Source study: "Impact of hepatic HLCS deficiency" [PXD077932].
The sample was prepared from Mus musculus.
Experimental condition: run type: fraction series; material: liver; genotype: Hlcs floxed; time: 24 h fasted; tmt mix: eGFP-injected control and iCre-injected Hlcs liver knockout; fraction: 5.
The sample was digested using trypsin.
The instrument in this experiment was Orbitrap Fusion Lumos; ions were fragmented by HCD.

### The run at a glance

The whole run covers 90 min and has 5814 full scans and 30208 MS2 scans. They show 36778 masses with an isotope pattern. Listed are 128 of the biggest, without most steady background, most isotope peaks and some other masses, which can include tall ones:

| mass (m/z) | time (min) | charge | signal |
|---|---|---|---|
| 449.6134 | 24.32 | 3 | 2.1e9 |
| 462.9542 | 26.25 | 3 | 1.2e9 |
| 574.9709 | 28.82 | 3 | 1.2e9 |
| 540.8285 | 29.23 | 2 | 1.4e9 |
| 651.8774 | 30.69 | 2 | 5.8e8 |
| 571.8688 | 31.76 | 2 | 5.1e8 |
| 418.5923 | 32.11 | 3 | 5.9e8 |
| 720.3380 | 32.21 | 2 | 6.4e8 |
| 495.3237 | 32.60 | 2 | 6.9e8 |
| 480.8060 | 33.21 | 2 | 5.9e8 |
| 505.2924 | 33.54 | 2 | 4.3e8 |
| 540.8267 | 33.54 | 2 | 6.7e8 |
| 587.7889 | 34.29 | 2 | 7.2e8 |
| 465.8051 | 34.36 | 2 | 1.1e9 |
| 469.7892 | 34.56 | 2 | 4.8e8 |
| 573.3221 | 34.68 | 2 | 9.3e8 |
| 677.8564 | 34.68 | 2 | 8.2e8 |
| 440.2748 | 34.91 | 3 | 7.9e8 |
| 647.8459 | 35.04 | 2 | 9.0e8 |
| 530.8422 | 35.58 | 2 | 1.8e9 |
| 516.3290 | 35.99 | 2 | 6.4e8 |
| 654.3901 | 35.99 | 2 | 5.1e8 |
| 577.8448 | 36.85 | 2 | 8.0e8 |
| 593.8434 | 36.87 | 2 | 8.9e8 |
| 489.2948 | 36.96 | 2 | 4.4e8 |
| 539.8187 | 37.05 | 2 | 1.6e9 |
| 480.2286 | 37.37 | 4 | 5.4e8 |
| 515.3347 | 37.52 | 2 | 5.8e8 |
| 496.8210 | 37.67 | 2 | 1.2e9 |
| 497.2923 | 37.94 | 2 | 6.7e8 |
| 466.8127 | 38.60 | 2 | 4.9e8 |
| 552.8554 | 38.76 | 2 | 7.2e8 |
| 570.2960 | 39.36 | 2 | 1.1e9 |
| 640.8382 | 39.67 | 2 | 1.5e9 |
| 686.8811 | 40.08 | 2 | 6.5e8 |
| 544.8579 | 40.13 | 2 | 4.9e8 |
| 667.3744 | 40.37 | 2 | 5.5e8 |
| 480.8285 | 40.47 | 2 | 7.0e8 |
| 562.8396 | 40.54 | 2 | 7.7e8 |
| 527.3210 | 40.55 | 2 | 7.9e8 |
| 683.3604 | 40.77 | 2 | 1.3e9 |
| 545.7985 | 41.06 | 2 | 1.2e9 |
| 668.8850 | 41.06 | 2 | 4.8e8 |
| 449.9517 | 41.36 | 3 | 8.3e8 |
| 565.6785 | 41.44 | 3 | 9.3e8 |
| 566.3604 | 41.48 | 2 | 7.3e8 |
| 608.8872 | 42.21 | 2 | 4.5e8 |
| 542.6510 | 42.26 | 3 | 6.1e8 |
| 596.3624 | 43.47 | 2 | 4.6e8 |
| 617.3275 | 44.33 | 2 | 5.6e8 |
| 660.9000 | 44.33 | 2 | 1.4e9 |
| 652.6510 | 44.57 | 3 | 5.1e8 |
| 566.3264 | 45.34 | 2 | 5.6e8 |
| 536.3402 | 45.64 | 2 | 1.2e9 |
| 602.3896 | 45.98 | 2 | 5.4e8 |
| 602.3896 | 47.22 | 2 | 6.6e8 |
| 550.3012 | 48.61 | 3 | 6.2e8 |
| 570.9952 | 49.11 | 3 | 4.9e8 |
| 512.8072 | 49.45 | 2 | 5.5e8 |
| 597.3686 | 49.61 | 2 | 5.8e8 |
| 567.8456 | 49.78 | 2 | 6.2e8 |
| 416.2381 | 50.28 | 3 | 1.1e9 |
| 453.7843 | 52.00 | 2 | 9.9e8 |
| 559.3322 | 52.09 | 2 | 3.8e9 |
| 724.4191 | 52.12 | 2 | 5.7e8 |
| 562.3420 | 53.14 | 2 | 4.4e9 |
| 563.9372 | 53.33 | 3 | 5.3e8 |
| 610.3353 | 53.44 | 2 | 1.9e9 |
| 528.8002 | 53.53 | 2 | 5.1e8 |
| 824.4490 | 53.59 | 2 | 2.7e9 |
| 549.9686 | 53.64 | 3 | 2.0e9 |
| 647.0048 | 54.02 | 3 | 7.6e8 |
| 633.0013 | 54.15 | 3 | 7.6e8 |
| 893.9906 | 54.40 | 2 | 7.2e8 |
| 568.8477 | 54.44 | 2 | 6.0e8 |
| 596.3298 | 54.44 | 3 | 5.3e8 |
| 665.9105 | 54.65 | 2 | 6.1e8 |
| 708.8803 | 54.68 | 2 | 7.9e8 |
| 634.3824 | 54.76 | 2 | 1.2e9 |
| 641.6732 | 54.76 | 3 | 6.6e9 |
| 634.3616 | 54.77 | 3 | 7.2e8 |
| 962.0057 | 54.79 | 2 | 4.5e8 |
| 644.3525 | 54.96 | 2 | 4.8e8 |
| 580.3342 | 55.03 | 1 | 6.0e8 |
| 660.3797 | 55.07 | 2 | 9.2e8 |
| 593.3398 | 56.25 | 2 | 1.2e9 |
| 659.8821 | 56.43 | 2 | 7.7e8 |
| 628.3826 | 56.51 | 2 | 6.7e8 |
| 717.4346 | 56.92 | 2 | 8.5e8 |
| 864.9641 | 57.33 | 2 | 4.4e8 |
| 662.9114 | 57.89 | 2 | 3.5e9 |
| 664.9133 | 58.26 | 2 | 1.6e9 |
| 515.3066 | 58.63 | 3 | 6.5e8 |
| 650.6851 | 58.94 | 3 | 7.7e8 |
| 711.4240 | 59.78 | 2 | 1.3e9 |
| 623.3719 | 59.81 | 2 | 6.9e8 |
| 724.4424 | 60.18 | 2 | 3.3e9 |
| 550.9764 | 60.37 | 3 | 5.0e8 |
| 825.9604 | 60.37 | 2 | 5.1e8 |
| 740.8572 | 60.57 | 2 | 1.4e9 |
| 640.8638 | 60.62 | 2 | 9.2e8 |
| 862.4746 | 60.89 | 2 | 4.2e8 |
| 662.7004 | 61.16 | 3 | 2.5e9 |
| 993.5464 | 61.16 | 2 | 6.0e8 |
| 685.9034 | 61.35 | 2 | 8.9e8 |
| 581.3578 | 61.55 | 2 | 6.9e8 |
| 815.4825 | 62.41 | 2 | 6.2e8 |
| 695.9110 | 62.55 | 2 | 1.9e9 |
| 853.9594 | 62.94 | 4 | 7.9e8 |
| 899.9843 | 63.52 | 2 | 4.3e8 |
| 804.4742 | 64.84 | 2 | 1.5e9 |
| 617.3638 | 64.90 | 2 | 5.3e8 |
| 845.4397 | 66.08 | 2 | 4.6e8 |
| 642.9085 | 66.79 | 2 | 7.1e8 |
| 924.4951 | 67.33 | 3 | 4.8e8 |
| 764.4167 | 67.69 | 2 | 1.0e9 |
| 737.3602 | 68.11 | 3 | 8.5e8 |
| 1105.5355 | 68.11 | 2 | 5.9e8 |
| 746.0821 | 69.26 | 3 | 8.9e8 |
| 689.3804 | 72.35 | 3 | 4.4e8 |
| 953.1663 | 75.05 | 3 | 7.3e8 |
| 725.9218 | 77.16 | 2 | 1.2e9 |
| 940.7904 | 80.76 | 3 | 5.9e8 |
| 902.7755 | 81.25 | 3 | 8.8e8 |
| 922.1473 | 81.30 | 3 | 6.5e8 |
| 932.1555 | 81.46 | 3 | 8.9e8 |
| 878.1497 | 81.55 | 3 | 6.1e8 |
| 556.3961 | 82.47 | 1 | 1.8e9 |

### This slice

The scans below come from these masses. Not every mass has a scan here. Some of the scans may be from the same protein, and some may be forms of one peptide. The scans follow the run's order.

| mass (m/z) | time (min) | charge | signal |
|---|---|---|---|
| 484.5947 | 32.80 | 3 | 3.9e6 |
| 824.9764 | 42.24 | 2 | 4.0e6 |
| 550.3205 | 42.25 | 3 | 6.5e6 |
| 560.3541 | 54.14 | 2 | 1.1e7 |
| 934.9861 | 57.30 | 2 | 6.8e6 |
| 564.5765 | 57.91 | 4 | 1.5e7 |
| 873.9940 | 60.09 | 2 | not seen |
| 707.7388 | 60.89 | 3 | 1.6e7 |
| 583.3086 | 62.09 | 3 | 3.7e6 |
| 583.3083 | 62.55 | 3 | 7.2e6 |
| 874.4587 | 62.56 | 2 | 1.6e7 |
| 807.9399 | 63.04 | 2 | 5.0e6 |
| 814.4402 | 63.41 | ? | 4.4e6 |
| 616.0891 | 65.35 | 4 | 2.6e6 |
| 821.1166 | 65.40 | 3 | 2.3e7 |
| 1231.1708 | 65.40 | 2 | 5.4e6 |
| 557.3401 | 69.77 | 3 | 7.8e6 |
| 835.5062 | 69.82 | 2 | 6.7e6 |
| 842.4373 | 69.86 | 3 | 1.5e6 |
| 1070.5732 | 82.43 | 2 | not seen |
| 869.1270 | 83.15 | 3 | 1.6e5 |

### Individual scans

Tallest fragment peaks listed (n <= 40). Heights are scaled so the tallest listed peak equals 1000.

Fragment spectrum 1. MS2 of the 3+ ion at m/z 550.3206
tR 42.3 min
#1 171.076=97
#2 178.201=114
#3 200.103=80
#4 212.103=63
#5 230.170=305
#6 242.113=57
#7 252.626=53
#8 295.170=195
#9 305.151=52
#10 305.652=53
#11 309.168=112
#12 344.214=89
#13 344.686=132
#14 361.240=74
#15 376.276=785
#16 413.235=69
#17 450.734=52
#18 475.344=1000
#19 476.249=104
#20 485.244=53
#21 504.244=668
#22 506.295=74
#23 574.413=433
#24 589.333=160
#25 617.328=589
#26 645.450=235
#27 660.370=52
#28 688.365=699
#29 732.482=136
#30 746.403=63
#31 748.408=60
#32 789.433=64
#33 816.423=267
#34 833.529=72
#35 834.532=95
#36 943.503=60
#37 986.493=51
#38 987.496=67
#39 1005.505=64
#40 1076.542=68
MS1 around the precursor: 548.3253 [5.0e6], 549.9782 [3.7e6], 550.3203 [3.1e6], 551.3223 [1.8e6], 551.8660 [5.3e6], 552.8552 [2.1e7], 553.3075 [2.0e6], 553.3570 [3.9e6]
Candidates:
#1 [TMT6plex]-NC[Carbamidomethyl]IAQTSAVVK[TMT6plex] (very strong, 99%)
From: Protein MIX23 (Mix23, Q8R3Q6)
Labelled peaks: y1 376.276; y2 475.344; y3 574.413; y4 645.450; y5 732.482; y6 833.529; b1 344.214; b2 504.244; b3 617.328; b4 688.365; b5 816.423; b7-H2O 986.493; a2 476.249; a3 589.333; a4 660.370; internal AQ 200.103; tag ion 230.170

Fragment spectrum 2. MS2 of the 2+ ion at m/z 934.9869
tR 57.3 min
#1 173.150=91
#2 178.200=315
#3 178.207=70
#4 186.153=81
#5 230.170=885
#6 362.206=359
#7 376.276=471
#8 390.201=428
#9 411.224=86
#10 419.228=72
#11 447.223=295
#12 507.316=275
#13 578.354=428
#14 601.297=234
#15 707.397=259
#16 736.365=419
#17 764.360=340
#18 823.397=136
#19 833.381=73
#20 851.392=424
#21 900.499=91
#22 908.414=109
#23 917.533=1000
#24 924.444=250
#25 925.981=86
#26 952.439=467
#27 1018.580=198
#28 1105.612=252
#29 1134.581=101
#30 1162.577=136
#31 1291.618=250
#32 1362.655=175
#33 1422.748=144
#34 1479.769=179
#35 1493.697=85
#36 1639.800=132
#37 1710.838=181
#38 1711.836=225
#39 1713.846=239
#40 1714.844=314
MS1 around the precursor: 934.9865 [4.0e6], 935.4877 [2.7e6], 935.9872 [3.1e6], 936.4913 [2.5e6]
Candidates:
#1 [TMT6plex]-C[Carbamidomethyl]GPGYSTPLEAMK[TMT6plex] (very strong, 99%)
From: Methanethiol oxidase (Selenbp1, P17563)
Labelled peaks: y1 376.276; y2 507.316; y3 578.354; y4 707.397; y6 917.533; y7 1018.580; y8 1105.612; y11 1422.748; y12 1479.769; b1 390.201; b2 447.223; b4 601.297; b5 764.360; b6 851.392; b7 952.439; b9 1162.577; b10 1291.618; b11 1362.655; b12 1493.697; y6-NH3 900.499; b6-H2O 833.381; a1 362.206; a2 419.228; a5 736.365; a6 823.397; a7 924.444; a9 1134.581; prec-H2O++ 925.981; internal PLEA 411.224; tag ion 230.170

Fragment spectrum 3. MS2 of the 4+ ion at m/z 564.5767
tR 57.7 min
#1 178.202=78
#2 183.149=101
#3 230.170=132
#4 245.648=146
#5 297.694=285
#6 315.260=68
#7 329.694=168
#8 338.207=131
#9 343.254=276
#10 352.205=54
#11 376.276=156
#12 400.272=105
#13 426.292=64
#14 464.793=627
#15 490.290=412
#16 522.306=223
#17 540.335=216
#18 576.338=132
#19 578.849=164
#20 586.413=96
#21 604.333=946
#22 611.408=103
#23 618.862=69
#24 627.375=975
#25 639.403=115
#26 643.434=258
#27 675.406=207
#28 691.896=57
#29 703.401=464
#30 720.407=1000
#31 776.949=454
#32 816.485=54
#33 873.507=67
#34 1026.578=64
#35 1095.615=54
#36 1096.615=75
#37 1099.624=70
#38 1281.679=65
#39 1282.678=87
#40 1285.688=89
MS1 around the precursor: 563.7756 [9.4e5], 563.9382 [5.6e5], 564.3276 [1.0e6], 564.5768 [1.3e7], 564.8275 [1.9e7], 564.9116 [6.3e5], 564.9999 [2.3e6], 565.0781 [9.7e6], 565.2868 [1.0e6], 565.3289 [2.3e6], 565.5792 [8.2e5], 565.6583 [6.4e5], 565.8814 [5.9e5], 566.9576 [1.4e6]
Candidates:
#1 [TMT6plex]-IM[Oxidation]NVIGEPIDERGPIK[TMT6plex] (very strong, 99%)
From: ATP synthase F(1) complex catalytic subunit beta, mitochondrial (Atp5f1b, P56480)
Labelled peaks: y1 376.276; y3 586.413; y4 643.434; y5++ 400.272; y6++ 464.793; y7++ 522.306; y8++ 578.849; y9++ 627.375; y10++ 691.896; y11++ 720.407; y12++ 776.949; b1 343.254; b2 490.290; b3 604.333; b4 703.401; b5 816.485; b6 873.507; y7-NH3 1026.578; y9-NH3++ 618.862; b2-CH4SO 426.292; b3-CH4SO 540.335; b4-CH4SO 639.403; a1 315.260; a3 576.338; a4 675.406; tag ion 230.170

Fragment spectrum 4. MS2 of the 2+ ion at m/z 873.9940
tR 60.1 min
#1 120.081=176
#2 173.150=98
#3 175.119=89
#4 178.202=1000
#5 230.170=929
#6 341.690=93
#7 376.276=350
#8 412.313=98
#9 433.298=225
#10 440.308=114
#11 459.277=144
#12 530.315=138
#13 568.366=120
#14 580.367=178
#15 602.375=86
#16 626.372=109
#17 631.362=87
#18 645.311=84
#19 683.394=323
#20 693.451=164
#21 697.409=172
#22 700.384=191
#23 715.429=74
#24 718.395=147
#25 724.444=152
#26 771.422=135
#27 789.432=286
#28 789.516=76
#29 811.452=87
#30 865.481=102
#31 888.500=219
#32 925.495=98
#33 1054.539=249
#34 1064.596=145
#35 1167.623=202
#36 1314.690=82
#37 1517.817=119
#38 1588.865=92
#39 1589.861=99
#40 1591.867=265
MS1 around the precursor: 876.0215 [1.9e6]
Candidates:
#1 [TMT6plex]-PLQDQNELFGK[TMT6plex] (very strong, 99%)
From: Splicing factor 3A subunit 3 (Sf3a3, Q9D554)
Labelled peaks: y1 376.276; y2 433.298; y3 580.367; y4 693.451; y7 1064.596; b2 440.308; b3 568.366; b4 683.394; b5 811.452; b6 925.495; b7 1054.539; b8 1167.623; b9 1314.690; a2 412.313; prec-NH3++ 865.481; F immonium 120.081; tag ion 230.170

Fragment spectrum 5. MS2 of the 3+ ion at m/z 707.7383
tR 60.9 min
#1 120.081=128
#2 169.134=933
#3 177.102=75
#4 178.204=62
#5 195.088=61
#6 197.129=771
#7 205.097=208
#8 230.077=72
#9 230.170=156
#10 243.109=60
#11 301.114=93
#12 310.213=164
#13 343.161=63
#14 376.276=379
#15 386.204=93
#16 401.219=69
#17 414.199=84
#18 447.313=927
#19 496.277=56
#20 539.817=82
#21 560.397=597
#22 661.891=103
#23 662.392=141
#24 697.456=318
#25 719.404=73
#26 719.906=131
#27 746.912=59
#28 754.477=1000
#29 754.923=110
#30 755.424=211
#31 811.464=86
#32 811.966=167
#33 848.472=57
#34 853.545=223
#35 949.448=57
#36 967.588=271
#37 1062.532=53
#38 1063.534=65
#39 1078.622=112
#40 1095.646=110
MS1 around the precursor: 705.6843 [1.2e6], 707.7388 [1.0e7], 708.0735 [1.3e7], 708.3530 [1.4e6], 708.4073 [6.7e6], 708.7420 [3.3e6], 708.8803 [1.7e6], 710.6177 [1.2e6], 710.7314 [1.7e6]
Candidates:
#1 FGVPVIADGGIQNVGHIAK[TMT6plex] (very strong, 99%)
From: Inosine-5'-monophosphate dehydrogenase 2 (Impdh2, P24547)
Labelled peaks: y1 376.276; y2 447.313; y3 560.397; y4 697.456; y5 754.477; y6 853.545; y7 967.588; y8 1095.646; y11++ 661.891; y12++ 719.404; y13++ 754.923; y14++ 811.464; b2 205.097; b4 401.219; y8-NH3 1078.622; y8-NH3++ 539.817; a2 177.102; internal VP-CO 169.134; internal GH 195.088; internal VP 197.129; internal DGG 230.077; internal QN 243.109; internal ADGG 301.114; internal PVI 310.213; internal DGGI 343.161; internal PVIAD 496.277; F immonium 120.081; tag ion 230.170; y11++ isotope 662.392; y14++ isotope 811.966

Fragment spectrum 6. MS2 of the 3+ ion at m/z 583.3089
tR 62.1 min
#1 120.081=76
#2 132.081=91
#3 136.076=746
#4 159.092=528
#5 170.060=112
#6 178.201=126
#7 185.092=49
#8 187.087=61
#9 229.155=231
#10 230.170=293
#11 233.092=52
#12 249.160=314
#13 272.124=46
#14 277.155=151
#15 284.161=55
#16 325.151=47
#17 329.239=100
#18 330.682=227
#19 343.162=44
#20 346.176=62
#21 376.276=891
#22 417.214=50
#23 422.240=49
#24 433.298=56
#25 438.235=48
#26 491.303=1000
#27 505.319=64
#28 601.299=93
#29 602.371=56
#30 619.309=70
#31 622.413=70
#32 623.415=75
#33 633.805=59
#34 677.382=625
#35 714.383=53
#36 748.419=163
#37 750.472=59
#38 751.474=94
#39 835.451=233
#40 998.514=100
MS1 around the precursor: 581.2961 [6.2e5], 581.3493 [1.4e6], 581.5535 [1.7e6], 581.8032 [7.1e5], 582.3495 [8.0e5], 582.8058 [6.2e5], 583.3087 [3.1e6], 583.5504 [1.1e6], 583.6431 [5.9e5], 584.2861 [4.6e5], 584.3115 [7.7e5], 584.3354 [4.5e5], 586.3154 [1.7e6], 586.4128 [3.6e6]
Candidates:
#1 LYATTSLYSAWDK[TMT6plex] (very strong, 99%)
From: Methanethiol oxidase (Selenbp1, P17563)
Labelled peaks: y1 376.276; y2 491.303; y3 677.382; y4 748.419; y5 835.451; y6 998.514; b2 277.155; y3-NH3++ 330.682; b6-H2O 619.309; a2 249.160; Y immonium 136.076; W immonium 159.092; tag ion 230.170

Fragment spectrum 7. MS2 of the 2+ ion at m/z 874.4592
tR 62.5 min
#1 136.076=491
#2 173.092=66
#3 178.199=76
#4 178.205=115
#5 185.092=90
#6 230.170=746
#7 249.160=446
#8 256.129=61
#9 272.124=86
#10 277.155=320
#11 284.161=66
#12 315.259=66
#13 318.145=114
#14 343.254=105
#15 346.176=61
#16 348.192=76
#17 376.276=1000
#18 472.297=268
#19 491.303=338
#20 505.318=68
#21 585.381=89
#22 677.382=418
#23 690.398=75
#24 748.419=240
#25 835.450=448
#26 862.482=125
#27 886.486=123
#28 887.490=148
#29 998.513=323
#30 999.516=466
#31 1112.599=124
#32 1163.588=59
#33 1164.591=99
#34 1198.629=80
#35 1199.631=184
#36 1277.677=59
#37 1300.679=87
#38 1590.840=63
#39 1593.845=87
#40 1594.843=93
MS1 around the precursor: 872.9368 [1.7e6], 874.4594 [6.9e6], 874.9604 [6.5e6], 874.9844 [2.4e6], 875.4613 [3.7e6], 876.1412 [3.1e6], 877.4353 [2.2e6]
Same neutral mass as scan 6, at another charge and at about the same time. The peaks in common include that scan's b2, y1, y2, y3, y4, y5 and y6.
Candidates:
#1 LYATTSLYSAWDK[TMT6plex] (very strong, 99%)
From: Methanethiol oxidase (Selenbp1, P17563)
Labelled peaks: y1 376.276; y2 491.303; y3 677.382; y4 748.419; y5 835.450; y6 998.513; y8 1198.629; b2 277.155; b3 348.192; a2 249.160; internal AT 173.092; Y immonium 136.076; tag ion 230.170

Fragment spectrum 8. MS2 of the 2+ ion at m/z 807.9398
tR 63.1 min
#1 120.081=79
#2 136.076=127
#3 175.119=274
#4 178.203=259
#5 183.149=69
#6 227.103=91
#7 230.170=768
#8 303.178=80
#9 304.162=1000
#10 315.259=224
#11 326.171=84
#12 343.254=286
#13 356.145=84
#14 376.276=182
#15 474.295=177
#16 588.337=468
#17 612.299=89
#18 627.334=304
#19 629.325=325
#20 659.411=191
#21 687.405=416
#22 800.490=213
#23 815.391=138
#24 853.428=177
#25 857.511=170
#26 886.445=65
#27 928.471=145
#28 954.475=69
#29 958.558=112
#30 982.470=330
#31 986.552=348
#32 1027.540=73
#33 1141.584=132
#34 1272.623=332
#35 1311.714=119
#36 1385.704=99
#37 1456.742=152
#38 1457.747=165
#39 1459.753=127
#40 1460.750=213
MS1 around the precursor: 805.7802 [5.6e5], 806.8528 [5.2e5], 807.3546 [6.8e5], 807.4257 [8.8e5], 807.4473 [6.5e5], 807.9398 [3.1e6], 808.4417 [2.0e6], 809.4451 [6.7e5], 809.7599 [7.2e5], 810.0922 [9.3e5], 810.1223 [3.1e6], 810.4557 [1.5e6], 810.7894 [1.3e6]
Candidates:
#1 [TMT6plex]-IMNVIGEPIDER (very strong, 99%)
From: ATP synthase F(1) complex catalytic subunit beta, mitochondrial (Atp5f1b, P56480)
Labelled peaks: y1 175.119; y2 304.162; y5 629.325; y7 815.391; y8 928.471; y9 1027.540; y10 1141.584; y11 1272.623; b1 343.254; b2 474.295; b3 588.337; b4 687.405; b5 800.490; b6 857.511; b7 986.552; b10 1311.714; y5-NH3 612.299; a1 315.259; a4 659.411; a7 958.558; internal EP 227.103; internal PID 326.171; tag ion 230.170

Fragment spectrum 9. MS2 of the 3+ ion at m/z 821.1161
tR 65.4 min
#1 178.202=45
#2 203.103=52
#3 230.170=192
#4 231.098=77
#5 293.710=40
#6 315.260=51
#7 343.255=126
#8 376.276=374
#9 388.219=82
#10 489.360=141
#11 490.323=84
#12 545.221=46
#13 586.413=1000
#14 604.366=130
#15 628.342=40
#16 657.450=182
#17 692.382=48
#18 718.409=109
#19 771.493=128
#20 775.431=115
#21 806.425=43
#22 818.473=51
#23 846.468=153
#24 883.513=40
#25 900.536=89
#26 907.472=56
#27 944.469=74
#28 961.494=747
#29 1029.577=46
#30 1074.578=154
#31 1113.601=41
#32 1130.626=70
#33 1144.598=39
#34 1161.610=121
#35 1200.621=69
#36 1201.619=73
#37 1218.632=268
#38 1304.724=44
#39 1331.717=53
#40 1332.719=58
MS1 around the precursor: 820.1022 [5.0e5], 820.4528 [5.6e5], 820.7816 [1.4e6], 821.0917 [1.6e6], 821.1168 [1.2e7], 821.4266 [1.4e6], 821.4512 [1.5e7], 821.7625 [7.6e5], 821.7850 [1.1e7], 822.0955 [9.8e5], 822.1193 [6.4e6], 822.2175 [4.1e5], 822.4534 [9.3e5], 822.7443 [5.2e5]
Candidates:
#1 [TMT6plex]-IFNNGADLSGITEENAPLK[TMT6plex] (very strong, 99%)
From: Alpha-1-antitrypsin 1-1 (Serpina1a, P07758) (or a close relative)
Labelled peaks: y1 376.276; y2 489.360; y3 586.413; y3++ 293.710; y4 657.450; y5 771.493; y6 900.536; y7 1029.577; y8 1130.626; b1 343.255; b2 490.323; b3 604.366; b4 718.409; b5 775.431; b6 846.468; b7 961.494; b8 1074.578; b9 1161.610; b10 1218.632; b11 1331.717; y6-NH3 883.513; y8-NH3 1113.601; b7-NH3 944.469; b10-H2O 1200.621; a1 315.260; a6 818.473; internal TE-CO 203.103; internal TE 231.098; tag ion 230.170; b10-H2O isotope 1201.619; b11 isotope 1332.719

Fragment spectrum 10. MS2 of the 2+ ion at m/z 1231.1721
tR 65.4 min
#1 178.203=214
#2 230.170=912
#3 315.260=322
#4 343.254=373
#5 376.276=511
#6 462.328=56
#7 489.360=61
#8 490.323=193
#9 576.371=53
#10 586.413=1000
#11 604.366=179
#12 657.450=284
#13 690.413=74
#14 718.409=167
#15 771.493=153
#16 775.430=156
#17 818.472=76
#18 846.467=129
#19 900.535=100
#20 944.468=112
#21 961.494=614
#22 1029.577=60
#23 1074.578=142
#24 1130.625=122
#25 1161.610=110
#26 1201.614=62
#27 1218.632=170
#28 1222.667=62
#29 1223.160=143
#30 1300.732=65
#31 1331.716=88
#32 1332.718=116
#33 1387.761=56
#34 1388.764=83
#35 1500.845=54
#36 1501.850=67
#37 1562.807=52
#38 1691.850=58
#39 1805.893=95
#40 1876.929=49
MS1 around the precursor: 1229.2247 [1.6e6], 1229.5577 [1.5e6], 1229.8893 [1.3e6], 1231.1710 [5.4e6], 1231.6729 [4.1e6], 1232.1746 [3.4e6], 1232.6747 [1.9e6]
The same neutral mass as scan 9, in a different charge state and at about the same time. Shared peaks include scan 9's y1, y2, y3, y4, y5, y6, y7 and y8.
Candidates:
#1 [TMT6plex]-IFNNGADLSGITEENAPLK[TMT6plex] (very strong, 99%)
From: Alpha-1-antitrypsin 1-1 (Serpina1a, P07758) (or a close relative)
Labelled peaks: y1 376.276; y2 489.360; y3 586.413; y4 657.450; y5 771.493; y6 900.535; y7 1029.577; y8 1130.625; y10 1300.732; y11 1387.761; y12 1500.845; b1 343.254; b2 490.323; b3 604.366; b4 718.409; b5 775.430; b6 846.467; b7 961.494; b8 1074.578; b9 1161.610; b10 1218.632; b11 1331.716; b7-NH3 944.468; b10-NH3 1201.614; a1 315.260; a2 462.328; a3 576.371; a4 690.413; a6 818.472; prec-NH3++ 1222.667; tag ion 230.170; prec-NH3++ isotope 1223.160; b11 isotope 1332.718; y11 isotope 1388.764; y12 isotope 1501.850

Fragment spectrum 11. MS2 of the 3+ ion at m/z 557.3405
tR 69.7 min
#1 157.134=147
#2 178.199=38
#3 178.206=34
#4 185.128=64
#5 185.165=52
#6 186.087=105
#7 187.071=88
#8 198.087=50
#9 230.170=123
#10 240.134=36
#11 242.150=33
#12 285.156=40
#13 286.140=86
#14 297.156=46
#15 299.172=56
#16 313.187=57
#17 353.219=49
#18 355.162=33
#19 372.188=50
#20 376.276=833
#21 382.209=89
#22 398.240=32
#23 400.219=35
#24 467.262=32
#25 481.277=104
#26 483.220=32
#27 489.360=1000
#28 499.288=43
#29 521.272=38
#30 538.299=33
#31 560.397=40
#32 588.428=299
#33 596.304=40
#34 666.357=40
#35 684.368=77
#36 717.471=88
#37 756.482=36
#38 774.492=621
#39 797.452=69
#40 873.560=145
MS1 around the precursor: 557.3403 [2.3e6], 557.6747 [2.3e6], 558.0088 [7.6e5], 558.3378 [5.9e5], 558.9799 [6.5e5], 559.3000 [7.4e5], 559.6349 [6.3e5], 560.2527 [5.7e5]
Candidates:
#1 ALQSVGQIVGEVLK[TMT6plex] (very strong, 99%)
From: 26S proteasome regulatory subunit 10B (Psmc6, P62334)
Labelled peaks: y1 376.276; y2 489.360; y3 588.428; y4 717.471; y5 774.492; y6 873.560; b2 185.128; b3 313.187; b4 400.219; b5 499.288; b7 684.368; b8 797.452; y5-H2O 756.482; b4-H2O 382.209; b5-H2O 481.277; b6-H2O 538.299; b7-H2O 666.357; a2 157.134; internal GQ 186.087; internal GE 187.071; internal LQ 242.150; internal VGQ 285.156; internal VGE 286.140; internal GQI 299.172; internal QSVG 372.188; internal VGQI 398.240; tag ion 230.170

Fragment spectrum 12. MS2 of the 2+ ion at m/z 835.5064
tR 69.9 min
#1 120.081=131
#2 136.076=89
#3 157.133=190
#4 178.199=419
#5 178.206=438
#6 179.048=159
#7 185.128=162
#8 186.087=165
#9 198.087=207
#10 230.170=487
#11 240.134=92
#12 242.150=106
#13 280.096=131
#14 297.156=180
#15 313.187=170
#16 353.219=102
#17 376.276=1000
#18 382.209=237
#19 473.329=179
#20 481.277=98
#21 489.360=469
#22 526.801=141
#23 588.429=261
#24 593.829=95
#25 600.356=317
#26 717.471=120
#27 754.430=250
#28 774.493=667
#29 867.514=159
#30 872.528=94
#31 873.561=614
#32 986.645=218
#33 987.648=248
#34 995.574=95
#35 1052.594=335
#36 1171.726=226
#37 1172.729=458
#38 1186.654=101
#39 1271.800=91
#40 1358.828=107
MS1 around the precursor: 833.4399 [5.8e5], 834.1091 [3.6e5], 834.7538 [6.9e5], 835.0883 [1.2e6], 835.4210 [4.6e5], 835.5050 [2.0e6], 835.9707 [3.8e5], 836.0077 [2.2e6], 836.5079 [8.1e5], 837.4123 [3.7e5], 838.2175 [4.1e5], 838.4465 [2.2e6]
Same neutral mass as scan 11, at another charge and at about the same time. Shared peaks include scan 11's b2, b3, y1, y2, y3, y4, y5 and y6.
Candidates:
#1 ALQSVGQIVGEVLK[TMT6plex] (very strong, 99%)
From: 26S proteasome regulatory subunit 10B (Psmc6, P62334)
Labelled peaks: y1 376.276; y2 489.360; y3 588.429; y4 717.471; y5 774.493; y6 873.561; y7 986.645; y9 1171.726; b2 185.128; b3 313.187; b4-H2O 382.209; b5-H2O 481.277; a2 157.133; internal GQ 186.087; internal LQ 242.150; tag ion 230.170; y7 isotope 987.648

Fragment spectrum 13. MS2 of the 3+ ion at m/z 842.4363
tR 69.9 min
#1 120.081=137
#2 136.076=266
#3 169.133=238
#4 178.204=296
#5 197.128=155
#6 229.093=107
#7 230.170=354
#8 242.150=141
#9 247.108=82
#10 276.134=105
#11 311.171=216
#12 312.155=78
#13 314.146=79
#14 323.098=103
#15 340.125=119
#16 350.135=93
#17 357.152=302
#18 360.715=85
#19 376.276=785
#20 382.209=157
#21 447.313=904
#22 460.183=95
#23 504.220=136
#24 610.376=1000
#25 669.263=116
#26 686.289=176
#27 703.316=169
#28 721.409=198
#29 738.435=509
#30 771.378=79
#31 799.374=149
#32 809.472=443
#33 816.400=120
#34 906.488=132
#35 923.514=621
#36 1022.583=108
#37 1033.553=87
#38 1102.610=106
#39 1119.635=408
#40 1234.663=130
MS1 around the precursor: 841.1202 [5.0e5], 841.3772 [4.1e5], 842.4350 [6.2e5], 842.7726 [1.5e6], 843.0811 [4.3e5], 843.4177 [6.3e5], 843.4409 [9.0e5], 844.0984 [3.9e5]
Candidates:
#1 NNQFQALLQYADPVNAQYAK[TMT6plex] (very strong, 99%)
From: Polypyrimidine tract-binding protein 3 (Ptbp3, Q8BHD7)
Labelled peaks: y1 376.276; y2 447.313; y3 610.376; y4 738.435; y5 809.472; y6 923.514; y7 1022.583; y8 1119.635; y9 1234.663; b2 229.093; b3 357.152; b4 504.220; b6 703.316; b7 816.400; y4-NH3 721.409; y6-NH3 906.488; y8-NH3 1102.610; b3-NH3 340.125; b6-NH3 686.289; b7-NH3 799.374; internal PV-CO 169.133; internal PV 197.128; internal LQ 242.150; internal QF 276.134; internal PVN 311.171; internal DPV 312.155; internal NAQ 314.146; internal YAD 350.135; internal PVNA 382.209; F immonium 120.081; Y immonium 136.076; tag ion 230.170

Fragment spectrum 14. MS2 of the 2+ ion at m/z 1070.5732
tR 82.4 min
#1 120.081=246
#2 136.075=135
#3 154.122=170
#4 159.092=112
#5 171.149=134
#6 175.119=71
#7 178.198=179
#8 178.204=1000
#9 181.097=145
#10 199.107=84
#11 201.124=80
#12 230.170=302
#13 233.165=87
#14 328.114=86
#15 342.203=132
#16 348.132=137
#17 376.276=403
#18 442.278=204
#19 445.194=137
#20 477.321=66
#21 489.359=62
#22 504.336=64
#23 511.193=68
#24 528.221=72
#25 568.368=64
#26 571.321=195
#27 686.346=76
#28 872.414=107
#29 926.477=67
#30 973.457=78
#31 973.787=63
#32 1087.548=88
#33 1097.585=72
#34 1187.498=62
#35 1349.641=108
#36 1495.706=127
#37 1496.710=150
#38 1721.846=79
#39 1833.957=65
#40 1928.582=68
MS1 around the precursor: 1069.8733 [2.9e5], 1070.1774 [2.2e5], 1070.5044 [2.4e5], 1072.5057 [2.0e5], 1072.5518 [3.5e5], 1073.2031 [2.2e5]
Candidates: unknown

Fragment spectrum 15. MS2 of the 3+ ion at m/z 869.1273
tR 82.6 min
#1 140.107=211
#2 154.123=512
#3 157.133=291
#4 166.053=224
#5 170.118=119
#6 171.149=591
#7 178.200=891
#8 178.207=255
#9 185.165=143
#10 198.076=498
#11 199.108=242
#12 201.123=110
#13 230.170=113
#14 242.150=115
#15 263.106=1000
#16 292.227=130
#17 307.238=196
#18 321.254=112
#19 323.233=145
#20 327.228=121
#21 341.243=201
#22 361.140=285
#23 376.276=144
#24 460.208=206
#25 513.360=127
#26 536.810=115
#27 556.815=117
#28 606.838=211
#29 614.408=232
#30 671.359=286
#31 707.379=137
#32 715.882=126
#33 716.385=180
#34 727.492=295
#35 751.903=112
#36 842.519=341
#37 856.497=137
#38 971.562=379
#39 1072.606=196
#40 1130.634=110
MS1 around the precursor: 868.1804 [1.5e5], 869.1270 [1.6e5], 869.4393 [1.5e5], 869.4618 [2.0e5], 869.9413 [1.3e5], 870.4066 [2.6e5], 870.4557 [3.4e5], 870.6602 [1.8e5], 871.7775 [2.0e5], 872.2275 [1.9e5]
Candidates:
#1 [TMT6plex]-AVLTIDETGTEAAAVTVLQMVPM[Oxidation] (strong, 90%)
From: Alpha-1-antitrypsin 1-1 (Serpina1a, P07758)
Labelled peaks: y1 166.053; y2 263.106; b3 513.360; b4 614.408; b5 727.492; b6 842.519; b7 971.562; b8 1072.606; y2-CH4SO 199.108; internal AAV 242.150; tag ion 230.170

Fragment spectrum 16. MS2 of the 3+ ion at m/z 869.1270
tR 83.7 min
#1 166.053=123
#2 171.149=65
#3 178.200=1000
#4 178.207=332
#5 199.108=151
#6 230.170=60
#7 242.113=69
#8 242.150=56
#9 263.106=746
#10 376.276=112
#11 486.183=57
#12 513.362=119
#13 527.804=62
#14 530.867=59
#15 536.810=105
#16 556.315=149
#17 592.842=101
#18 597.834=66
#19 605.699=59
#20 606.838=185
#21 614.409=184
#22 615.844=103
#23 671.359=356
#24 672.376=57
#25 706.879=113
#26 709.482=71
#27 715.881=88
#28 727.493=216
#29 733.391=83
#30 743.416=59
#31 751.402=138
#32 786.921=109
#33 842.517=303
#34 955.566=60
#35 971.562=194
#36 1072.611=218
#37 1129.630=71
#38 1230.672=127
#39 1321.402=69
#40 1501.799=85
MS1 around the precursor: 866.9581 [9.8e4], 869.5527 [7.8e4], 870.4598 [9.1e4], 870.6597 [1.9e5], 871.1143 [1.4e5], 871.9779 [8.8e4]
Same precursor as scan 15. The peaks in common include scan 15's b3, b4, b5, b6, b7, b8, y1 and y2.
Candidates:
#1 [TMT6plex]-AVLTIDETGTEAAAVTVLQMVPM[Oxidation] (very strong, 98%)
From: Alpha-1-antitrypsin 1-1 (Serpina1a, P07758)
Labelled peaks: y1 166.053; y2 263.106; b3 513.362; b4 614.409; b5 727.493; b6 842.517; b7 971.562; b8 1072.611; b9 1129.630; b10 1230.672; b13 1501.799; y2-CH4SO 199.108; b5-H2O 709.482; internal AAV 242.150; tag ion 230.170

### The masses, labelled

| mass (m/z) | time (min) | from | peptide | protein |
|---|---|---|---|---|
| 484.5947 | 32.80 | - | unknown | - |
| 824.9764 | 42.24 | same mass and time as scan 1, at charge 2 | [TMT6plex]-NC[Carbamidomethyl]IAQTSAVVK[TMT6plex] | Mix23 |
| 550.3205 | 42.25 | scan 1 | [TMT6plex]-NC[Carbamidomethyl]IAQTSAVVK[TMT6plex] | Mix23 |
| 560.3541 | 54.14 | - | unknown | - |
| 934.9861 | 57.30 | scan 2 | [TMT6plex]-C[Carbamidomethyl]GPGYSTPLEAMK[TMT6plex] | Selenbp1 |
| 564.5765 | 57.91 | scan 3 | [TMT6plex]-IM[Oxidation]NVIGEPIDERGPIK[TMT6plex] | Atp5f1b |
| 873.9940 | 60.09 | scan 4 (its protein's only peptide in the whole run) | [TMT6plex]-PLQDQNELFGK[TMT6plex] | Sf3a3 (rests on one peptide) |
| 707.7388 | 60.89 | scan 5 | FGVPVIADGGIQNVGHIAK[TMT6plex] | Impdh2 |
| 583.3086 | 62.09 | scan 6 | LYATTSLYSAWDK[TMT6plex] | Selenbp1 |
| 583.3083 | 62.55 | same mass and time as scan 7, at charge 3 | LYATTSLYSAWDK[TMT6plex] | Selenbp1 |
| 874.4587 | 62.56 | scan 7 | LYATTSLYSAWDK[TMT6plex] | Selenbp1 |
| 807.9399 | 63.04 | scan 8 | [TMT6plex]-IMNVIGEPIDER | Atp5f1b |
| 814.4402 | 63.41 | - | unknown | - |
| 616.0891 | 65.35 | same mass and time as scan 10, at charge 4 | [TMT6plex]-IFNNGADLSGITEENAPLK[TMT6plex] | Serpina1a (or a close relative) |
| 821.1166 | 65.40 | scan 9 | [TMT6plex]-IFNNGADLSGITEENAPLK[TMT6plex] | Serpina1a (or a close relative) |
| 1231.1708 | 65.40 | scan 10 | [TMT6plex]-IFNNGADLSGITEENAPLK[TMT6plex] | Serpina1a (or a close relative) |
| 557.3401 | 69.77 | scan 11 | ALQSVGQIVGEVLK[TMT6plex] | Psmc6 |
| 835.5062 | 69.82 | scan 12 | ALQSVGQIVGEVLK[TMT6plex] | Psmc6 |
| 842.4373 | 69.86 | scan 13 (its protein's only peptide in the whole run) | NNQFQALLQYADPVNAQYAK[TMT6plex] | Ptbp3 (rests on one peptide) |
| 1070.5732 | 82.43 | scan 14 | unknown | - |
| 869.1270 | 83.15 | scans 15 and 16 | [TMT6plex]-AVLTIDETGTEAAAVTVLQMVPM[Oxidation] | Serpina1a |

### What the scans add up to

- Scans 2, 6 and 7: 2 peptides of Methanethiol oxidase (Selenbp1, P17563). These scans cover residues 8-20 and 399-411 of its 472 residues.
- Scans 3 and 8: 2 peptides of ATP synthase F(1) complex catalytic subunit beta, mitochondrial (Atp5f1b, P56480). These scans cover residues 144-159 of its 529 residues.
- Scans 9, 10, 15 and 16: 2 peptides of Alpha-1-antitrypsin 1-1 (Serpina1a, P07758). These scans cover residues 329-347 and 355-377 of its 413 residues. 1 of the peptides could also come from a close relative.